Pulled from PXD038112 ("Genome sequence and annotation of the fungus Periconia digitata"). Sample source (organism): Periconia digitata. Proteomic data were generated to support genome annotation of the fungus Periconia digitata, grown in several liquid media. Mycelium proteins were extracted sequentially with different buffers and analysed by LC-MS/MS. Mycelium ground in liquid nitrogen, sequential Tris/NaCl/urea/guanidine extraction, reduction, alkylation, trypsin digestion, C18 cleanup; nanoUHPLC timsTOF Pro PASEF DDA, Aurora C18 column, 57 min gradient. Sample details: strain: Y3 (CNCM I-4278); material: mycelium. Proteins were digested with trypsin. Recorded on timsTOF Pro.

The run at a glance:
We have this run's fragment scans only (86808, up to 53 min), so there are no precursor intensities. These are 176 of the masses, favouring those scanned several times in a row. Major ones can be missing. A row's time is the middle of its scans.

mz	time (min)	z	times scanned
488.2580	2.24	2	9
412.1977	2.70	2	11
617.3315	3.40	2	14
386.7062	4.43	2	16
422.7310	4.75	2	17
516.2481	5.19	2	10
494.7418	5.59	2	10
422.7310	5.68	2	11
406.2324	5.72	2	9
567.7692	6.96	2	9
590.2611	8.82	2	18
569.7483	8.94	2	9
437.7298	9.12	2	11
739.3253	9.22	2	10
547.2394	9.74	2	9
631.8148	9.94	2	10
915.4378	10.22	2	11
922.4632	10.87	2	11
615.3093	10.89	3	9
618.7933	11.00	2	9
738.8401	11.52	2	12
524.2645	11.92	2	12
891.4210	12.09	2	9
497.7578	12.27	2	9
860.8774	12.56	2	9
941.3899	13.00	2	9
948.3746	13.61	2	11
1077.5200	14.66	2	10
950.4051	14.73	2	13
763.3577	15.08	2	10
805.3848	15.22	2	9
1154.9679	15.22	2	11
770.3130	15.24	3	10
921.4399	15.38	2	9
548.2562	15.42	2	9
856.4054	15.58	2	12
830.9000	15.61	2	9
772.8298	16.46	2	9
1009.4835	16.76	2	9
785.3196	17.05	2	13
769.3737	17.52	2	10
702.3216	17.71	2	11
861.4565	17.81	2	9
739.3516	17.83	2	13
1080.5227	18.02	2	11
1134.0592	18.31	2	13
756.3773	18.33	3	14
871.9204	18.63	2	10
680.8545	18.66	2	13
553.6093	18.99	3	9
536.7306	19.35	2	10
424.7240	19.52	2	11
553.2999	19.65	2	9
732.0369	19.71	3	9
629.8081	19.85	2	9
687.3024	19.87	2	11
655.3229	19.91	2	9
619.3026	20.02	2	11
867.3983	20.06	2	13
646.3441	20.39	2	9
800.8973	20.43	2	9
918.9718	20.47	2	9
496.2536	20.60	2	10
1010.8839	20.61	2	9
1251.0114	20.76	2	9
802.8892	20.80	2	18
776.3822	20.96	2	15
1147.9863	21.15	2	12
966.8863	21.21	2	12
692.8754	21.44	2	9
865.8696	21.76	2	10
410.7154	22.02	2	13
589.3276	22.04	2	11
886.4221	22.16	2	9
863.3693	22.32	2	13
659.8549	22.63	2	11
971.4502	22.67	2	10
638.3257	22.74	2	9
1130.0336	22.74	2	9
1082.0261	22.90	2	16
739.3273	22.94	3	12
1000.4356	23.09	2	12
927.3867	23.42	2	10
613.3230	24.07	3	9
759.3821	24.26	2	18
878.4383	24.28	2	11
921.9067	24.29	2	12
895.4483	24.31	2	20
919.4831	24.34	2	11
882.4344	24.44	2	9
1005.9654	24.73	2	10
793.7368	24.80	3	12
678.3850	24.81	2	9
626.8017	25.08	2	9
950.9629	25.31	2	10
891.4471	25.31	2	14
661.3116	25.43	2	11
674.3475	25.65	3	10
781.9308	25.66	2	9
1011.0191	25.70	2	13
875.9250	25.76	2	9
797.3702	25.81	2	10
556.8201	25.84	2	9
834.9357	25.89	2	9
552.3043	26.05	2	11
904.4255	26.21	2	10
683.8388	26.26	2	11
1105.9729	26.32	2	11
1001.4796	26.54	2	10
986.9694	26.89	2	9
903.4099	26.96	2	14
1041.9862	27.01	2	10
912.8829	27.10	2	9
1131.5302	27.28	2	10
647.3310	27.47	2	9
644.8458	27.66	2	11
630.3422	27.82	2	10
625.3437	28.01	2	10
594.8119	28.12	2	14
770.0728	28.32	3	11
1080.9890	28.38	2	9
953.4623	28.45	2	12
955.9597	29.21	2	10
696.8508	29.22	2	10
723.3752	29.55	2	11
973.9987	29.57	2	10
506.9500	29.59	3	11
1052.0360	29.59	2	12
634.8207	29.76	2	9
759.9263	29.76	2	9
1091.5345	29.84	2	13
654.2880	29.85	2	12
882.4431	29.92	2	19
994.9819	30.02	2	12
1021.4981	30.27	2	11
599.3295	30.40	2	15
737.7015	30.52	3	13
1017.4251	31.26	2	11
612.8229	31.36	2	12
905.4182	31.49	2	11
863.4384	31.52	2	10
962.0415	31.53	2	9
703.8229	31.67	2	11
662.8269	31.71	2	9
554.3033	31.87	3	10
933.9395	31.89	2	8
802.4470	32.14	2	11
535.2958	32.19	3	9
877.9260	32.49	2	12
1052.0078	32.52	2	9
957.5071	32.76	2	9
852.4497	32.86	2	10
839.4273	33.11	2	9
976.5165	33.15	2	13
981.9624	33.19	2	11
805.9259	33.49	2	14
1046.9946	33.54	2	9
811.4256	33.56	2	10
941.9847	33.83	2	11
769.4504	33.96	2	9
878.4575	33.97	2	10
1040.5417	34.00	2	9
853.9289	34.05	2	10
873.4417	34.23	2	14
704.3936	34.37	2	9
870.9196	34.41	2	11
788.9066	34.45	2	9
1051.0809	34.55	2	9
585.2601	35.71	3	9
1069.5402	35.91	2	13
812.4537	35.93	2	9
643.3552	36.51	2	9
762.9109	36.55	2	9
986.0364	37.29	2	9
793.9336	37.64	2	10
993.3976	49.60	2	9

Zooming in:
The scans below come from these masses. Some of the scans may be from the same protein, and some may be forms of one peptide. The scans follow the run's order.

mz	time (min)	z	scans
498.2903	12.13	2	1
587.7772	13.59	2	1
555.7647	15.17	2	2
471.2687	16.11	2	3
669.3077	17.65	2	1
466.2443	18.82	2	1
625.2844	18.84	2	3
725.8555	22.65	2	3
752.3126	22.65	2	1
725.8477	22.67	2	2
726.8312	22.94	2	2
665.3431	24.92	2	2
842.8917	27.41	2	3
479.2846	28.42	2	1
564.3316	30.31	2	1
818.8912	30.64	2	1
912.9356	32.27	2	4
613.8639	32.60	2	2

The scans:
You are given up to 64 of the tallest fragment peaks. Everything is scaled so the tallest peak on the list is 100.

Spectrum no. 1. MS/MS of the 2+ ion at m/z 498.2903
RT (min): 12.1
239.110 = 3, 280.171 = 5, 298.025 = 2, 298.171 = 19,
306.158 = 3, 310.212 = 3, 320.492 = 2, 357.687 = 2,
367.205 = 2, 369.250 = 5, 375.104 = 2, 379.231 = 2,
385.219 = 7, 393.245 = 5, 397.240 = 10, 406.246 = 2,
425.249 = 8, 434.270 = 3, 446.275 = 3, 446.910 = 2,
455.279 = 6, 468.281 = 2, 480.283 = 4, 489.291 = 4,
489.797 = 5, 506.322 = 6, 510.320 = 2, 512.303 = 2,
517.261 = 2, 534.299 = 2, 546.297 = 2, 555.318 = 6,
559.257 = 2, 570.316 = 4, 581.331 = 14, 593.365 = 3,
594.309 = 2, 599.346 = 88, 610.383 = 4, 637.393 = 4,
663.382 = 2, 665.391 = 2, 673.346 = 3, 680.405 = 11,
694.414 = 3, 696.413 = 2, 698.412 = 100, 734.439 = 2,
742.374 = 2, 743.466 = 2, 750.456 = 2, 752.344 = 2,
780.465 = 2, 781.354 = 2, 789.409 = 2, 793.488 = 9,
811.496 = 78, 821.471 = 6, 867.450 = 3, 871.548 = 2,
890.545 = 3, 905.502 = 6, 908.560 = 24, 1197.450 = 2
Assignment: SPLVTITHK
Assignment confidence: confident
From: homoisocitrate dehydrogenase (PDIGIT_LOCUS9280, A0A9W4UGQ5)
Interpreted peaks: TH internal at 239.110 | b3-H2O at 280.171 | b3 at 298.171 | PLV internal at 310.212 | y3-H2O at 367.205 | b4-H2O at 379.231 | y3 at 385.219 | b4 at 397.240 | y7++ at 406.246 | b8++ at 425.249 | y8-NH3++ at 446.275 | b5-H2O at 480.283 | parent-H2O++ at 489.291 | y5-H2O at 581.331 | b6-H2O at 593.365 | y5 at 599.346 | y6-H2O at 680.405 | b7-H2O at 694.414 | y6 at 698.412 | y7-H2O at 793.488 | y7 at 811.496 | y8-H2O at 890.545 | y8 at 908.560

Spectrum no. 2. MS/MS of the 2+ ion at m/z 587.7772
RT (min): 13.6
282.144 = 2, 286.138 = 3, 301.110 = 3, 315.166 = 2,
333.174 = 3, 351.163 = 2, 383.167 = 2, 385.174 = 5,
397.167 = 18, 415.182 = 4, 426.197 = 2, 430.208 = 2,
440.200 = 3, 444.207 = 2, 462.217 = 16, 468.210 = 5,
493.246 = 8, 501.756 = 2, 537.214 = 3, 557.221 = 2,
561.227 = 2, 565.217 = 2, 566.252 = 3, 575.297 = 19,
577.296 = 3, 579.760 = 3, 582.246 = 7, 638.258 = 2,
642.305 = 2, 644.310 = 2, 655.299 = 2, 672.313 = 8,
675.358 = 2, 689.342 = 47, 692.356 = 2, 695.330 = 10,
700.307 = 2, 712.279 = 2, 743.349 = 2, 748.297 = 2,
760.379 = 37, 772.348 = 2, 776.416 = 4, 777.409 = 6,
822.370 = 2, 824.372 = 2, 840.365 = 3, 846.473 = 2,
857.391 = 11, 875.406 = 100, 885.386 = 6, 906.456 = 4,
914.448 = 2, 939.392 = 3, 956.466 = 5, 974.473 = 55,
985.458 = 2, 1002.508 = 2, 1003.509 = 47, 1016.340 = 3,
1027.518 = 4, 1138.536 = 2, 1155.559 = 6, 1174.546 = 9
Assignment: EAVDANLEEGK
Assignment confidence: confident
From: homoisocitrate dehydrogenase (PDIGIT_LOCUS9280, A0A9W4UGQ5)
Interpreted peaks: b3-H2O at 282.144 | AVD internal at 286.138 | DAN internal at 301.110 | y3-H2O at 315.166 | y3 at 333.174 | b4-H2O at 397.167 | b4 at 415.182 | y4-H2O at 444.207 | y4 at 462.217 | b5-H2O at 468.210 | y5 at 575.297 | b6-H2O at 582.246 | y6-NH3 at 672.313 | y6 at 689.342 | b7-H2O at 695.330 | y7-NH3 at 743.349 | y7 at 760.379 | b8-H2O at 824.372 | y8-H2O at 857.391 | y8 at 875.406 | y9-H2O at 956.466 | y9 at 974.473 | parent at 1174.546

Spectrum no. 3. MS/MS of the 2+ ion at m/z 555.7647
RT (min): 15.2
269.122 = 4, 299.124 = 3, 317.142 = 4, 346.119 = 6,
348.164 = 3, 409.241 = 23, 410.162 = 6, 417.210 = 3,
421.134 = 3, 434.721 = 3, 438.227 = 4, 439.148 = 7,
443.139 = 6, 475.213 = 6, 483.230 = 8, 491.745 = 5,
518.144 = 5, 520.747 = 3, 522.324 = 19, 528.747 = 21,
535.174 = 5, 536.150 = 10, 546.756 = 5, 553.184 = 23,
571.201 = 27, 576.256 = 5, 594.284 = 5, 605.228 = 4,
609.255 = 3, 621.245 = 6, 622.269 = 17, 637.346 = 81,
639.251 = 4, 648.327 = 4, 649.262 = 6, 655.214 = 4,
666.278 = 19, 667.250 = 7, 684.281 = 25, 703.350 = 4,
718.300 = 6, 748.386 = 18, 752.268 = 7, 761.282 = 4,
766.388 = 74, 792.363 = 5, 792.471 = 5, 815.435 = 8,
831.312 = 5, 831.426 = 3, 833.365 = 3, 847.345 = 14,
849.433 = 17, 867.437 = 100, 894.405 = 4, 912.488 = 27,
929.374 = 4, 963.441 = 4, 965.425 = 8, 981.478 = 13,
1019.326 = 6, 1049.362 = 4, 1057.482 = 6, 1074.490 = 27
Assignment: ENTEDLYVK
Assignment confidence: confident
From: homoisocitrate dehydrogenase (PDIGIT_LOCUS9280, A0A9W4UGQ5)
Interpreted peaks: a3 at 317.142 | TED internal at 346.119 | y3 at 409.241 | y4 at 522.324 | parent-H2O++ at 546.756 | b5-H2O at 571.201 | y5 at 637.346 | b6-H2O at 684.281 | y6-H2O at 748.386 | y6 at 766.388 | b7-H2O at 847.345 | y7-H2O at 849.433 | y7 at 867.437 | y8 at 981.478

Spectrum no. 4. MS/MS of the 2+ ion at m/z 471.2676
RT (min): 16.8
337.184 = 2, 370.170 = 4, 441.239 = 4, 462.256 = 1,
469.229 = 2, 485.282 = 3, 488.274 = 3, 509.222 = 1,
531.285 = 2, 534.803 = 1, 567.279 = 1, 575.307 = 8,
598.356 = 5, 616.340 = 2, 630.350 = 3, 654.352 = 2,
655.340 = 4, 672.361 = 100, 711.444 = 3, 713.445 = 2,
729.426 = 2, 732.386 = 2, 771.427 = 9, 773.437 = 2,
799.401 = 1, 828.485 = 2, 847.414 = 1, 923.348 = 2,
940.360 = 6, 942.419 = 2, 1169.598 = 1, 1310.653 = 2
Assignment: GLVPSANVGK
Assignment confidence: likely
From: homoisocitrate dehydrogenase (PDIGIT_LOCUS9280, A0A9W4UGQ5), if the peptide is right
Interpreted peaks: PSAN internal at 370.170 | y5 at 488.274 | y6 at 575.307 | y7-H2O at 654.352 | y7-NH3 at 655.340 | y7 at 672.361 | y8 at 771.427

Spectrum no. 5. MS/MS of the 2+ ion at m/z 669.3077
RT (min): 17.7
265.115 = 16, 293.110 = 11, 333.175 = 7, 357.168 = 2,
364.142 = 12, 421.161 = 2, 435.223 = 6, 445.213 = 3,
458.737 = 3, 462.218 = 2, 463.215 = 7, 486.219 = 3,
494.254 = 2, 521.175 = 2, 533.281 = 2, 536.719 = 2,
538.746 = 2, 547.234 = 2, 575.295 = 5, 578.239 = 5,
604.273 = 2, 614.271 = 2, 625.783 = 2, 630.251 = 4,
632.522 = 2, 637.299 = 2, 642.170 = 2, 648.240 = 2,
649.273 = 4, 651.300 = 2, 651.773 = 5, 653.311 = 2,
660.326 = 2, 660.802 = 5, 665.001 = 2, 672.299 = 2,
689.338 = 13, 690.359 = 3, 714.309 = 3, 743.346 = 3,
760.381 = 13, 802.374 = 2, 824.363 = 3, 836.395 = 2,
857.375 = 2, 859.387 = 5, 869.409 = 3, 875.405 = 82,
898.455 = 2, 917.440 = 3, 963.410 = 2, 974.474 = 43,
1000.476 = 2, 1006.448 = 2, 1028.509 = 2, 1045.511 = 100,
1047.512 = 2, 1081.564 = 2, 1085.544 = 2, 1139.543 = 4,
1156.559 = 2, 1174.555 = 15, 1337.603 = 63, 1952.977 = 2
Compared with scan 2, this peptide measures about 163.06 Da heavier. Recurring here: scan 2's y3, y4, y5, y6, y7, y8 and y9. Moved by the same mass: that scan's b4 to 578.239 (b5 here).
Assignment: YEAVDANLEEGK
Assignment confidence: confident
From: homoisocitrate dehydrogenase (PDIGIT_LOCUS9280, A0A9W4UGQ5)
Interpreted peaks: a2 at 265.115 | b2 at 293.110 | y3 at 333.175 | b3 at 364.142 | a4 at 435.223 | b4-H2O at 445.213 | y4 at 462.218 | b4 at 463.215 | NLEE internal at 486.219 | y5 at 575.295 | b5 at 578.239 | b6 at 649.273 | parent-NH3++ at 660.802 | y6 at 689.338 | y7-NH3 at 743.346 | y7 at 760.381 | b8-NH3 at 859.387 | y8 at 875.405 | y9 at 974.474 | y10 at 1045.511 | y11-H2O at 1156.559 | y11 at 1174.555

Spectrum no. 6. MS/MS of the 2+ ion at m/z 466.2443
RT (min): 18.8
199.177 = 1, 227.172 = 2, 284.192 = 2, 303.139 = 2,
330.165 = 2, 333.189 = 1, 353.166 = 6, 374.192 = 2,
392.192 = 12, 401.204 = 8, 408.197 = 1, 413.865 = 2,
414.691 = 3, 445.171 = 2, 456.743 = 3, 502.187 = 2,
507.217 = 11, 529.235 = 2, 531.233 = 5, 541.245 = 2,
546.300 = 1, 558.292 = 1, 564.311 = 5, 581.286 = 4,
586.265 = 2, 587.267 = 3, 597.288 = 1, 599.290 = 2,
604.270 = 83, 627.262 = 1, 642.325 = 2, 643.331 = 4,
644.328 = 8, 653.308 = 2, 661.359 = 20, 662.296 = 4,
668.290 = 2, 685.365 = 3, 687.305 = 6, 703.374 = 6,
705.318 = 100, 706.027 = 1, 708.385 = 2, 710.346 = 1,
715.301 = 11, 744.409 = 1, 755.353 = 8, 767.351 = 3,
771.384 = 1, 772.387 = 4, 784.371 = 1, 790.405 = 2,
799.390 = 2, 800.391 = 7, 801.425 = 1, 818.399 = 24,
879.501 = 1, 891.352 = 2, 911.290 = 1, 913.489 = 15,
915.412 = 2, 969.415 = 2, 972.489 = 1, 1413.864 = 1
Assignment: LLTPDMGGK
Assignment confidence: confident
From: homoisocitrate dehydrogenase (PDIGIT_LOCUS9280, A0A9W4UGQ5)
Interpreted peaks: a2 at 199.177 | b2 at 227.172 | y7++ at 353.166 | y4 at 392.192 | TPDM internal at 445.171 | y5 at 507.217 | y6-H2O at 586.265 | y6 at 604.270 | y7-H2O at 687.305 | y7 at 705.318 | b7-H2O at 710.346 | y8-H2O at 800.391 | y8 at 818.399

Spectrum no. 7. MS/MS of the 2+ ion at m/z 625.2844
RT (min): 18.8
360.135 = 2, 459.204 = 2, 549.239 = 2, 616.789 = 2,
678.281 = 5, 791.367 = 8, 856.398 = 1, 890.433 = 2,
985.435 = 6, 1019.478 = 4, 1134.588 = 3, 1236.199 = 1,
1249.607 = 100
Assignment: TEEVIEDVC(+57.02)R
Assignment confidence: confident
From: homoisocitrate dehydrogenase (PDIGIT_LOCUS9280, A0A9W4UGQ5)
Interpreted peaks: b3 at 360.135 | b4 at 459.204 | y4 at 549.239 | y5 at 678.281 | y6 at 791.367 | y7 at 890.433 | y8 at 1019.478

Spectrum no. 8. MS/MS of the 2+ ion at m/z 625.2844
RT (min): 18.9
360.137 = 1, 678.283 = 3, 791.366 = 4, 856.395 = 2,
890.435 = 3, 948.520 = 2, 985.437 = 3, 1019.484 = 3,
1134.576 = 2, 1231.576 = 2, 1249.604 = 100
The same precursor as scan 7 and at about the same time. Recurring here: that scan's b3, y5, y6, y7 and y8.
Assignment: TEEVIEDVC(+57.02)R
Assignment confidence: probable
From: homoisocitrate dehydrogenase (PDIGIT_LOCUS9280, A0A9W4UGQ5)
Interpreted peaks: b3 at 360.137 | y5 at 678.283 | y6 at 791.366 | y7 at 890.435 | y8 at 1019.484

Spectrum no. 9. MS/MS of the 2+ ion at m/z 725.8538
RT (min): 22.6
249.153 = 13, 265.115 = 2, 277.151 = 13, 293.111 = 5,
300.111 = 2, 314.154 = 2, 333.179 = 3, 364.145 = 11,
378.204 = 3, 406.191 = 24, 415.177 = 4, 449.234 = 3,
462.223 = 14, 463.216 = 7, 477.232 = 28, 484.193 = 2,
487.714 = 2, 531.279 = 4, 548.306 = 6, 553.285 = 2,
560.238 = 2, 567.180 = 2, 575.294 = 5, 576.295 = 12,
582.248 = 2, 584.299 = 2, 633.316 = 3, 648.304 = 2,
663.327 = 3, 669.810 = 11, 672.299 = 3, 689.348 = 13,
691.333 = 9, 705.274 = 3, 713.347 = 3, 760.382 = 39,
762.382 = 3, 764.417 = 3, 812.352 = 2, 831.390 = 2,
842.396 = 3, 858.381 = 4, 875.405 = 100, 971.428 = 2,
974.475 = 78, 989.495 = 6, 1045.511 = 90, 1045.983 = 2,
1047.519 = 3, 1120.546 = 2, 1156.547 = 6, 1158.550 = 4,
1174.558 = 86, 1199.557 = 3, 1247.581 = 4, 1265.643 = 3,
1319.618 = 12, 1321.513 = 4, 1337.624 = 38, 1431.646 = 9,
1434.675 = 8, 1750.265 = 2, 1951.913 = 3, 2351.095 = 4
Against scan 5, this peptide measures about 113.09 Da heavier. Recurring here: that scan's y4, y5, y6, y7, y8, y9, y10 and y11. Shifted by that mass: that scan's b3 to 477.232 (b4 here), b4 to 576.295 (b5 here), b5 to 691.333 (b6 here), b6 to 762.382 (b7 here).
Assignment: IYEAVDANLEEGK
Assignment confidence: confident
From: homoisocitrate dehydrogenase (PDIGIT_LOCUS9280, A0A9W4UGQ5)
Interpreted peaks: b2 at 277.151 | YE internal at 293.111 | y3 at 333.179 | a3 at 378.204 | b3 at 406.191 | y4 at 462.223 | YEAV internal at 463.216 | b4 at 477.232 | a5 at 548.306 | y5 at 575.294 | b5 at 576.295 | y6 at 689.348 | b6 at 691.333 | y7 at 760.382 | b7 at 762.382 | y8-NH3 at 858.381 | y8 at 875.405 | y9 at 974.475 | b9 at 989.495 | y10 at 1045.511 | y11-H2O at 1156.547 | y11 at 1174.558 | b11 at 1247.581 | y12-H2O at 1319.618 | y12 at 1337.624

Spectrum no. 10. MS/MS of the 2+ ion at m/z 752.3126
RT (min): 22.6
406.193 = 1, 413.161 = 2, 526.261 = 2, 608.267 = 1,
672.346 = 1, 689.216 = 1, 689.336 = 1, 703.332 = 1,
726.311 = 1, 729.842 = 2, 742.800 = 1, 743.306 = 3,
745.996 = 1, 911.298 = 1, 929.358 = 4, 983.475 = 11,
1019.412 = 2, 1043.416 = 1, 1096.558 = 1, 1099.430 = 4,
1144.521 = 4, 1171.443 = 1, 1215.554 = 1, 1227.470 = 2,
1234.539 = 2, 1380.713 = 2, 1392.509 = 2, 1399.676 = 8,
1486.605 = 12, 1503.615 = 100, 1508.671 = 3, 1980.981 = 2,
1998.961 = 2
Assignment: IYEAVDANLEEGK, carrying an iron(III) ion in place of three protons (+52.911 Da) at an undetermined site
Assignment confidence: possible
From: homoisocitrate dehydrogenase (PDIGIT_LOCUS9280, A0A9W4UGQ5), if the peptide is right
Interpreted peaks: b3 at 406.193 | y6 at 689.336 | parent-H2O++ at 743.306 | b8-H2O at 911.298 | b10 at 1171.443 | y11 at 1227.470 | parent at 1503.615

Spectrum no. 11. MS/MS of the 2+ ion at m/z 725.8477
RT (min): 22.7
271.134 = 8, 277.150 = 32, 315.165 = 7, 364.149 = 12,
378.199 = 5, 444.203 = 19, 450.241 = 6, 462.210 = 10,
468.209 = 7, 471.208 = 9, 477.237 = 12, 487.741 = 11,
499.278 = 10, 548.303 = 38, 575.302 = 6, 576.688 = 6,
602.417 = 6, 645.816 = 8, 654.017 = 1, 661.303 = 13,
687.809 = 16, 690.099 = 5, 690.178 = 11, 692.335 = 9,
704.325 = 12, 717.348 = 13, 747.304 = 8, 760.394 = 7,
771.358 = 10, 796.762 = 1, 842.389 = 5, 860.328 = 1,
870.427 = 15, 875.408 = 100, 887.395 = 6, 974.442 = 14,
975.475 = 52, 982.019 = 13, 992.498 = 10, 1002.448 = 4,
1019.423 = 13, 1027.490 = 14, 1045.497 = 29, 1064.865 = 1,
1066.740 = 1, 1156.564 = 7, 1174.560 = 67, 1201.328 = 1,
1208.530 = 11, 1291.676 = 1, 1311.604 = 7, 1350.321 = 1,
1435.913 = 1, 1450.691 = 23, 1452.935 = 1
The same precursor as scan 9 and at about the same time. The peaks in common include that scan's b2, b4, y5, y7, y8, y10 and y11.
Assignment: IYEAVDANLEEGK
Assignment confidence: confident
From: homoisocitrate dehydrogenase (PDIGIT_LOCUS9280, A0A9W4UGQ5)
Interpreted peaks: b2 at 277.150 | y3-H2O at 315.165 | YEA internal at 364.149 | a3 at 378.199 | y4-H2O at 444.203 | b4 at 477.237 | y9++ at 487.741 | y5 at 575.302 | parent-NH3++ at 717.348 | y7 at 760.394 | y8 at 875.408 | y10-H2O at 1027.490 | y10 at 1045.497 | y11-H2O at 1156.564 | y11 at 1174.560

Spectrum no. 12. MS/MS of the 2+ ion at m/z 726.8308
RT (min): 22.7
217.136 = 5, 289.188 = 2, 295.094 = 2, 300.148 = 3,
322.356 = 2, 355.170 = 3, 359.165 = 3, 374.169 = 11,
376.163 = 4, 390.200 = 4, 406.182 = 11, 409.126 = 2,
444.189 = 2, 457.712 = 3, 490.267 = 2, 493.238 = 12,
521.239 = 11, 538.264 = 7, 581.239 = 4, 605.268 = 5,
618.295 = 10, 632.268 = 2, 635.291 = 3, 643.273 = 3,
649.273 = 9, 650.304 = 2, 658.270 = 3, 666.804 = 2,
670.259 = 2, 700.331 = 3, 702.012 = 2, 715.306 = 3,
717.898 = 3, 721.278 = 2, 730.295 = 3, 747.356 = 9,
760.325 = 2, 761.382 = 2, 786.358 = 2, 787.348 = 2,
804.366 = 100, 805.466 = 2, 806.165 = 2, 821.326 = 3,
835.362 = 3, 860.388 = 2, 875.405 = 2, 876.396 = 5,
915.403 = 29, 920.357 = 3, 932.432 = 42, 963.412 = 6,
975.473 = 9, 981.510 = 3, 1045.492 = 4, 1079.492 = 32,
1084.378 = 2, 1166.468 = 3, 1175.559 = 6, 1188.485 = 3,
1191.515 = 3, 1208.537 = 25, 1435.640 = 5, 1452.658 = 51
Assignment: MLEFQGEEEAAAK
Assignment confidence: confident
From: homoisocitrate dehydrogenase (PDIGIT_LOCUS9280, A0A9W4UGQ5)
Interpreted peaks: a2 at 217.136 | y3 at 289.188 | b3 at 374.169 | LEF internal at 390.200 | y9-H2O++ at 457.712 | b4 at 521.239 | b5-NH3 at 632.268 | y7 at 747.356 | y8-H2O at 786.358 | y8-NH3 at 787.348 | y8 at 804.366 | b7 at 835.362 | y9-NH3 at 915.403 | y9 at 932.432 | y10 at 1079.492 | y11-NH3 at 1191.515 | y11 at 1208.537 | parent at 1452.658

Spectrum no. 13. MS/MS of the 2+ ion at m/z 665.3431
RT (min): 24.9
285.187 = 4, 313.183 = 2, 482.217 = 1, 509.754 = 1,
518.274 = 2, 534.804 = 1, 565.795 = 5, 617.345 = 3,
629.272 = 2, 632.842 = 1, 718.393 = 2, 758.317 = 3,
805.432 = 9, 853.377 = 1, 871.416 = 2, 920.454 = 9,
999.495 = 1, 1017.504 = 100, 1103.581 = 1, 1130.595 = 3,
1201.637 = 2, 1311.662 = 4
Assignment: GAALPDSTVEELK
Assignment confidence: confident
From: homoisocitrate dehydrogenase (PDIGIT_LOCUS9280, A0A9W4UGQ5)
Interpreted peaks: b4 at 313.183 | y4 at 518.274 | y10++ at 565.795 | y5 at 617.345 | PDSTVE internal at 629.272 | y6 at 718.393 | y7 at 805.432 | y8 at 920.454 | y9-H2O at 999.495 | y9 at 1017.504 | y10 at 1130.595 | y11 at 1201.637

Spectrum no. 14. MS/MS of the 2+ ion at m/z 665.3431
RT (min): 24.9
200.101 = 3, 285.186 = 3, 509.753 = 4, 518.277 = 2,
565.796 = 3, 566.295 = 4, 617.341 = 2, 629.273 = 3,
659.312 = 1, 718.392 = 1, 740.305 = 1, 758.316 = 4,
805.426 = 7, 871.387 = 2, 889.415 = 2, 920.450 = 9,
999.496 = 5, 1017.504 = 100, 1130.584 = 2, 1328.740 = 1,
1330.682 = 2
The same precursor as scan 13 and at about the same time. The peaks in common include that scan's y4, y5, y6, y7, y8, y9, y10 and y10++.
Assignment: GAALPDSTVEELK
Assignment confidence: confident
From: homoisocitrate dehydrogenase (PDIGIT_LOCUS9280, A0A9W4UGQ5)
Interpreted peaks: b3 at 200.101 | y4 at 518.277 | y10++ at 565.796 | y5 at 617.341 | PDSTVE internal at 629.273 | y6 at 718.392 | y7 at 805.426 | y8 at 920.450 | y9-H2O at 999.496 | y9 at 1017.504 | y10 at 1130.584

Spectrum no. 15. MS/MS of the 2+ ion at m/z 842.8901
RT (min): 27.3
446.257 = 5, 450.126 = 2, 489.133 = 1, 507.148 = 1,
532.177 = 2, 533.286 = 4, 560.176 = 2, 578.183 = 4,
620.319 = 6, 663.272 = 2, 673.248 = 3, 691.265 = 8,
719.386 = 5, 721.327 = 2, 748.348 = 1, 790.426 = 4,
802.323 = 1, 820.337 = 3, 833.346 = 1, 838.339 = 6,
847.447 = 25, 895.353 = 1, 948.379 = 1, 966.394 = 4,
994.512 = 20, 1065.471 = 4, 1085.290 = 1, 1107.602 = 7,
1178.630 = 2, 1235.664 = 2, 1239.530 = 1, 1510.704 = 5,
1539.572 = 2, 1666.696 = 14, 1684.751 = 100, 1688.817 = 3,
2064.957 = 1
Assignment: SSC(+57.02)DGALFGAVSSPTTK
Assignment confidence: confident
From: homoisocitrate dehydrogenase (PDIGIT_LOCUS9280, A0A9W4UGQ5)
Interpreted peaks: y4 at 446.257 | b4 at 450.126 | b5-H2O at 489.133 | b5 at 507.148 | y5 at 533.286 | b6-H2O at 560.176 | b6 at 578.183 | y6 at 620.319 | a7 at 663.272 | b7-H2O at 673.248 | b7 at 691.265 | y7 at 719.386 | y8 at 790.426 | b8-H2O at 820.337 | b8 at 838.339 | y9 at 847.447 | b9 at 895.353 | b10-H2O at 948.379 | b10 at 966.394 | y10 at 994.512 | b11 at 1065.471 | y11 at 1107.602 | y12 at 1178.630 | y13 at 1235.664 | b13 at 1239.530 | y15 at 1510.704

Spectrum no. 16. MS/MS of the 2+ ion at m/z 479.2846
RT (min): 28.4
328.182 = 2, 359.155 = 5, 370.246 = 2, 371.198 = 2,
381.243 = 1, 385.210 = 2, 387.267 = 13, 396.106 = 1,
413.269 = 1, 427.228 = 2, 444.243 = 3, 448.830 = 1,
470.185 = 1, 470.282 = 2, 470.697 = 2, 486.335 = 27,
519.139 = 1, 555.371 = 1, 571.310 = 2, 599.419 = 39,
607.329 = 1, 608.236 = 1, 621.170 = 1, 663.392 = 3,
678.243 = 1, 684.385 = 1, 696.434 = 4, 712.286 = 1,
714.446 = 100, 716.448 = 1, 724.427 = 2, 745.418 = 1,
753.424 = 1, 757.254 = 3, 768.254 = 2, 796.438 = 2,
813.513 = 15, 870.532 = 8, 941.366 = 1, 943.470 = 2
Assignment: SGVDLVIVR
Assignment confidence: confident
From: homoisocitrate dehydrogenase (PDIGIT_LOCUS9280, A0A9W4UGQ5)
Interpreted peaks: VDL internal at 328.182 | b4 at 359.155 | y3-NH3 at 370.246 | y3 at 387.267 | parent-H2O++ at 470.282 | y4 at 486.335 | b6 at 571.310 | y5 at 599.419 | b7 at 684.385 | y6-H2O at 696.434 | y6 at 714.446 | y7 at 813.513 | y8 at 870.532

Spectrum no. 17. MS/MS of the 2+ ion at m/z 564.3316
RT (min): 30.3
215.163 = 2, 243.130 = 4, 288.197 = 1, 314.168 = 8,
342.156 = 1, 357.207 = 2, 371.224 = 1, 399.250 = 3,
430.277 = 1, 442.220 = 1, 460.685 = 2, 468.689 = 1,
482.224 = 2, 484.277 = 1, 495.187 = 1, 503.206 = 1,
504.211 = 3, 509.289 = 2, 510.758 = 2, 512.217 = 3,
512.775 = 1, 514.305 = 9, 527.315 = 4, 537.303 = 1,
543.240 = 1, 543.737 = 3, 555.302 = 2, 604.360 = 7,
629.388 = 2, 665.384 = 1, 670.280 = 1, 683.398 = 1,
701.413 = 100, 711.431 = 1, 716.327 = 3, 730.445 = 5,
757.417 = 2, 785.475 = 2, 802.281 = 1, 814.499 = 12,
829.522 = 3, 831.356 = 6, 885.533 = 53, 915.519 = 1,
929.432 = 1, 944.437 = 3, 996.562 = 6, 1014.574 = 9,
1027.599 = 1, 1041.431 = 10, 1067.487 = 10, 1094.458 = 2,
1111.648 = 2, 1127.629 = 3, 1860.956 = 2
Assignment: LEALPSSLGLK
Assignment confidence: confident
From: homoisocitrate dehydrogenase (PDIGIT_LOCUS9280, A0A9W4UGQ5)
Interpreted peaks: b2 at 243.130 | b3 at 314.168 | SLGL internal at 371.224 | y6 at 604.360 | y7-H2O at 683.398 | y7 at 701.413 | y8 at 814.499 | y9 at 885.533 | y10-H2O at 996.562 | y10 at 1014.574

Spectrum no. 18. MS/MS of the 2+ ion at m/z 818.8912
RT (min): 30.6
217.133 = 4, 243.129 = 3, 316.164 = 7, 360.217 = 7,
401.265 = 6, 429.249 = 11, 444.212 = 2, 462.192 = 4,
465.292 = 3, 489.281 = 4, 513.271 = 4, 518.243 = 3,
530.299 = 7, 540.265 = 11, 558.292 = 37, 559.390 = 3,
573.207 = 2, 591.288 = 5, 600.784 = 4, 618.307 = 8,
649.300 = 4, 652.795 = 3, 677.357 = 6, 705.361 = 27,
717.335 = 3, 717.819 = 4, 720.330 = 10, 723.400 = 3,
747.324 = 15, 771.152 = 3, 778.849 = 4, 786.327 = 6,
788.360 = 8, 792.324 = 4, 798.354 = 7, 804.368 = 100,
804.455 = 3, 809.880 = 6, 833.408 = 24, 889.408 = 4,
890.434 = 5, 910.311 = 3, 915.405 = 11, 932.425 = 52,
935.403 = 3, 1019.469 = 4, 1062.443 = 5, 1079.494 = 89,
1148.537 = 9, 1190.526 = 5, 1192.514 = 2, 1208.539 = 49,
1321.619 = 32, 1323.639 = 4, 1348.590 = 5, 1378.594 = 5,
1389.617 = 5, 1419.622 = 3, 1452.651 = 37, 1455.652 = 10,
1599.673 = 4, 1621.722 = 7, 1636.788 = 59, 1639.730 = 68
Compared with scan 12, this peptide measures about 184.12 Da heavier. Shared peaks include that scan's y8, y9, y10 and y11. Shifted by that mass: scan 12's b3 to 558.292 (b5 here), b4 to 705.361 (b6 here), b7 to 1019.469 (b9 here).
Assignment: ALMLEFQGEEEAAAK
Assignment confidence: confident
From: homoisocitrate dehydrogenase (PDIGIT_LOCUS9280, A0A9W4UGQ5)
Interpreted peaks: b3 at 316.164 | y4 at 360.217 | b4 at 429.249 | EFQG internal at 462.192 | a5 at 530.299 | b5 at 558.292 | y6 at 618.307 | y12-NH3++ at 652.795 | b6 at 705.361 | y13-H2O++ at 717.819 | y8 at 804.368 | parent-H2O++ at 809.880 | b7 at 833.408 | b8 at 890.434 | y9-NH3 at 915.405 | y9 at 932.425 | b9 at 1019.469 | y10 at 1079.494 | b10 at 1148.537 | y11-H2O at 1190.526 | y11 at 1208.539 | y12 at 1321.619 | b12 at 1348.590 | b13 at 1419.622 | y13 at 1452.651

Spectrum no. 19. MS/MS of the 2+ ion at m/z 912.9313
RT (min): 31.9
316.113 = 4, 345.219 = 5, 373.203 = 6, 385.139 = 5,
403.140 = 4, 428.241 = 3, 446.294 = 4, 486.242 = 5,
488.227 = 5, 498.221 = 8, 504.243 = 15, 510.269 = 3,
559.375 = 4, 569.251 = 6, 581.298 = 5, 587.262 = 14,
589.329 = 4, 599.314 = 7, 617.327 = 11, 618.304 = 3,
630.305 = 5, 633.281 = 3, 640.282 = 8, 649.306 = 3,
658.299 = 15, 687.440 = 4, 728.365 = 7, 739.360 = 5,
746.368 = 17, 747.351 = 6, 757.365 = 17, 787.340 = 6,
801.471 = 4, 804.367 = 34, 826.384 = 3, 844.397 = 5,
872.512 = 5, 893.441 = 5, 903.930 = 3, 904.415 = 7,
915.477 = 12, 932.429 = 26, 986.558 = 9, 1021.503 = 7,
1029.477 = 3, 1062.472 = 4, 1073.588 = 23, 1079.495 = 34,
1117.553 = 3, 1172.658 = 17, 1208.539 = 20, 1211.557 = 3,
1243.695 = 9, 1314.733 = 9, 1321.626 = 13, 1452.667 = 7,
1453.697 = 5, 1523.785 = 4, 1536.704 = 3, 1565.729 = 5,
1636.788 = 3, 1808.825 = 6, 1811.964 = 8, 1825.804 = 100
Relative to scan 18, this peptide measures about 188.08 Da heavier. The peaks in common include that scan's y6, y8, y9, y10, y11, y12 and y13. Shifted by that mass: scan 18's b3 to 504.243 (b5 here), b4 to 617.327 (b6 here), b5 to 746.368 (b7 here), b6 to 893.441 (b8 here), b7 to 1021.503 (b9 here).
Assignment: STALMLEFQGEEEAAAK
Assignment confidence: confident
From: homoisocitrate dehydrogenase (PDIGIT_LOCUS9280, A0A9W4UGQ5)
Interpreted peaks: GEE internal at 316.113 | b4 at 373.203 | b5-H2O at 486.242 | b5 at 504.243 | b6-H2O at 599.314 | b6 at 617.327 | y6 at 618.304 | b7-H2O at 728.365 | b7 at 746.368 | y7 at 747.351 | y8-NH3 at 787.340 | y8 at 804.367 | b8 at 893.441 | parent-H2O++ at 903.930 | parent-NH3++ at 904.415 | y9 at 932.429 | b9 at 1021.503 | y10-NH3 at 1062.472 | y10 at 1079.495 | y11 at 1208.539 | y12 at 1321.626 | y13 at 1452.667 | b14 at 1536.704 | y14 at 1565.729 | y15 at 1636.788

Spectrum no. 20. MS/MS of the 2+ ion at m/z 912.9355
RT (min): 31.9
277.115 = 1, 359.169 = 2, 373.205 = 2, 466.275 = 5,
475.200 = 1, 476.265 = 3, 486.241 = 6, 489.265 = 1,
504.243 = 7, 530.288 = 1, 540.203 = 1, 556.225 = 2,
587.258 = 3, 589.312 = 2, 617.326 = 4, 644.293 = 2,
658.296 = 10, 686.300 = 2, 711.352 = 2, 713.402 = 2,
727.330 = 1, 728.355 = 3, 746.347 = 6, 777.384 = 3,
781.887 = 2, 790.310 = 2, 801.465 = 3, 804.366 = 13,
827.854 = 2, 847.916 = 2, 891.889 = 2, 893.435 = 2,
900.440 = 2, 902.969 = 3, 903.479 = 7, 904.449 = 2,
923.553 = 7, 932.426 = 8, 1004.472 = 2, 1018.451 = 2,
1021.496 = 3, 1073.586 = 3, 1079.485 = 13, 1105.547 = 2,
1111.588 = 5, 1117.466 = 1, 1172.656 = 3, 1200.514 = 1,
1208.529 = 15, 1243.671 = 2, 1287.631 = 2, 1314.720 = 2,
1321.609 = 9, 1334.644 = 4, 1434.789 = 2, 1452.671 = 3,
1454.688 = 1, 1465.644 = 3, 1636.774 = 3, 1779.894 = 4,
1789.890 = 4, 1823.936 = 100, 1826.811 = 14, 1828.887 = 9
Same precursor as scan 19 and at about the same time. Recurring here: that scan's b9, y8, y9, y10, y11, y12, y13 and y15.
Assignment: STALMLEFQGEEEAAAK
Assignment confidence: confident
From: homoisocitrate dehydrogenase (PDIGIT_LOCUS9280, A0A9W4UGQ5)
Interpreted peaks: b4 at 373.205 | b5-H2O at 486.241 | y5 at 489.265 | b5 at 504.243 | b6 at 617.326 | b7-H2O at 728.355 | y8 at 804.366 | b8 at 893.435 | y9 at 932.426 | b9-NH3 at 1004.472 | b9 at 1021.496 | y10 at 1079.485 | y11 at 1208.529 | y12 at 1321.609 | y13 at 1452.671 | b13 at 1465.644 | y15 at 1636.774

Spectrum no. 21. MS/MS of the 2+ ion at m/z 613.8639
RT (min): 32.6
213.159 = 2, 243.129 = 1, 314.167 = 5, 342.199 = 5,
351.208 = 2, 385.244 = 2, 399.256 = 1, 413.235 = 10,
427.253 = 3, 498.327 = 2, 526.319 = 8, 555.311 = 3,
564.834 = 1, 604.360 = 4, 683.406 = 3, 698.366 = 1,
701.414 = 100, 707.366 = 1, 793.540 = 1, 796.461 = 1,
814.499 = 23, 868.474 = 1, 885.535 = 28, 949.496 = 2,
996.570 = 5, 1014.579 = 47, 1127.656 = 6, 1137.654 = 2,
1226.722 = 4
Compared with scan 17, the neutral mass is about 99.06 Da heavier. The peaks in common include that scan's y6, y7, y8, y9 and y10. Moved by the same mass: scan 17's b2 to 342.199 (b3 here), b3 to 413.235 (b4 here).
Assignment: VLEALPSSLGLK
Assignment confidence: confident
From: homoisocitrate dehydrogenase (PDIGIT_LOCUS9280, A0A9W4UGQ5)
Interpreted peaks: b2 at 213.159 | LEA internal at 314.167 | b3 at 342.199 | y7++ at 351.208 | a4 at 385.244 | b4 at 413.235 | LEAL internal at 427.253 | a5 at 498.327 | b5 at 526.319 | PSSLGL internal at 555.311 | y6 at 604.360 | y7-H2O at 683.406 | y7 at 701.414 | y8 at 814.499 | y9 at 885.535 | y10-H2O at 996.570 | y10 at 1014.579 | y11 at 1127.656 | parent at 1226.722

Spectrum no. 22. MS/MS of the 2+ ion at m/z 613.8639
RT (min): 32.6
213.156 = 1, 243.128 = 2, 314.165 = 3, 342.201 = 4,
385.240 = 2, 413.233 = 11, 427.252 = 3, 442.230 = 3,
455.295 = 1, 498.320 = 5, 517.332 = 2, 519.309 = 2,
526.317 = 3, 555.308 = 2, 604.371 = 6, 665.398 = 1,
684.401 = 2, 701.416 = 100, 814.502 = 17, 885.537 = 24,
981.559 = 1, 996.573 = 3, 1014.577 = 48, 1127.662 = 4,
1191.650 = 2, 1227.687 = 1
The same precursor as scan 21 and at about the same time. The peaks in common include scan 21's b3, b4, b5, y7, y8, y9, y10 and y11.
Assignment: VLEALPSSLGLK
Assignment confidence: confident
From: homoisocitrate dehydrogenase (PDIGIT_LOCUS9280, A0A9W4UGQ5)
Interpreted peaks: b2 at 213.156 | b3 at 342.201 | a4 at 385.240 | b4 at 413.233 | LEAL internal at 427.252 | PSSLG internal at 442.230 | y5 at 517.332 | b5 at 526.317 | PSSLGL internal at 555.308 | y7 at 701.416 | y8 at 814.502 | y9 at 885.537 | y10-H2O at 996.573 | y10 at 1014.577 | y11 at 1127.662

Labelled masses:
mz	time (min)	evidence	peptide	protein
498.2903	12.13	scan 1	SPLVTITHK	homoisocitrate dehydrogenase (A0A9W4UGQ5)
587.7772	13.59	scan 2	EAVDANLEEGK	homoisocitrate dehydrogenase (A0A9W4UGQ5)
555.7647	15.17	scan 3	ENTEDLYVK	homoisocitrate dehydrogenase (A0A9W4UGQ5)
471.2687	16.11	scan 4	GLVPSANVGK (uncertain)	homoisocitrate dehydrogenase (A0A9W4UGQ5), if the peptide is right
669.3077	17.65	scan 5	YEAVDANLEEGK	homoisocitrate dehydrogenase (A0A9W4UGQ5)
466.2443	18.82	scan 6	LLTPDMGGK	homoisocitrate dehydrogenase (A0A9W4UGQ5)
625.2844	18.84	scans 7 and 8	TEEVIEDVC(+57.02)R	homoisocitrate dehydrogenase (A0A9W4UGQ5)
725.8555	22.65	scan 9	IYEAVDANLEEGK	homoisocitrate dehydrogenase (A0A9W4UGQ5)
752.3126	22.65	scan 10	IYEAVDANLEEGK plus an iron(III) ion in place of three protons (+52.911 Da), site not determined (only a guess)	homoisocitrate dehydrogenase (A0A9W4UGQ5), if the peptide is right
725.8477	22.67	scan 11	IYEAVDANLEEGK	homoisocitrate dehydrogenase (A0A9W4UGQ5)
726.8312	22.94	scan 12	MLEFQGEEEAAAK	homoisocitrate dehydrogenase (A0A9W4UGQ5)
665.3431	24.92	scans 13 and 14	GAALPDSTVEELK	homoisocitrate dehydrogenase (A0A9W4UGQ5)
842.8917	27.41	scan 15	SSC(+57.02)DGALFGAVSSPTTK	homoisocitrate dehydrogenase (A0A9W4UGQ5)
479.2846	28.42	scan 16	SGVDLVIVR	homoisocitrate dehydrogenase (A0A9W4UGQ5)
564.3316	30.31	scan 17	LEALPSSLGLK	homoisocitrate dehydrogenase (A0A9W4UGQ5)
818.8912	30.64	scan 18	ALMLEFQGEEEAAAK	homoisocitrate dehydrogenase (A0A9W4UGQ5)
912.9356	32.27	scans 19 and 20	STALMLEFQGEEEAAAK	homoisocitrate dehydrogenase (A0A9W4UGQ5)
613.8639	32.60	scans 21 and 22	VLEALPSSLGLK	homoisocitrate dehydrogenase (A0A9W4UGQ5)

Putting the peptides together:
- Scans 1, 2, 3, 5, 6, 7, 8, 9, 11, 12, 13, 14, 15, 16, 17, 18, 19, 20, 21 and 22: 15 peptides of homoisocitrate dehydrogenase (PDIGIT_LOCUS9280, A0A9W4UGQ5). These scans cover residues 28-39, 56-85, 117-134, 187-195, 307-345 and 348-357 of its 359 residues. Scans 4 and 10 may belong here too.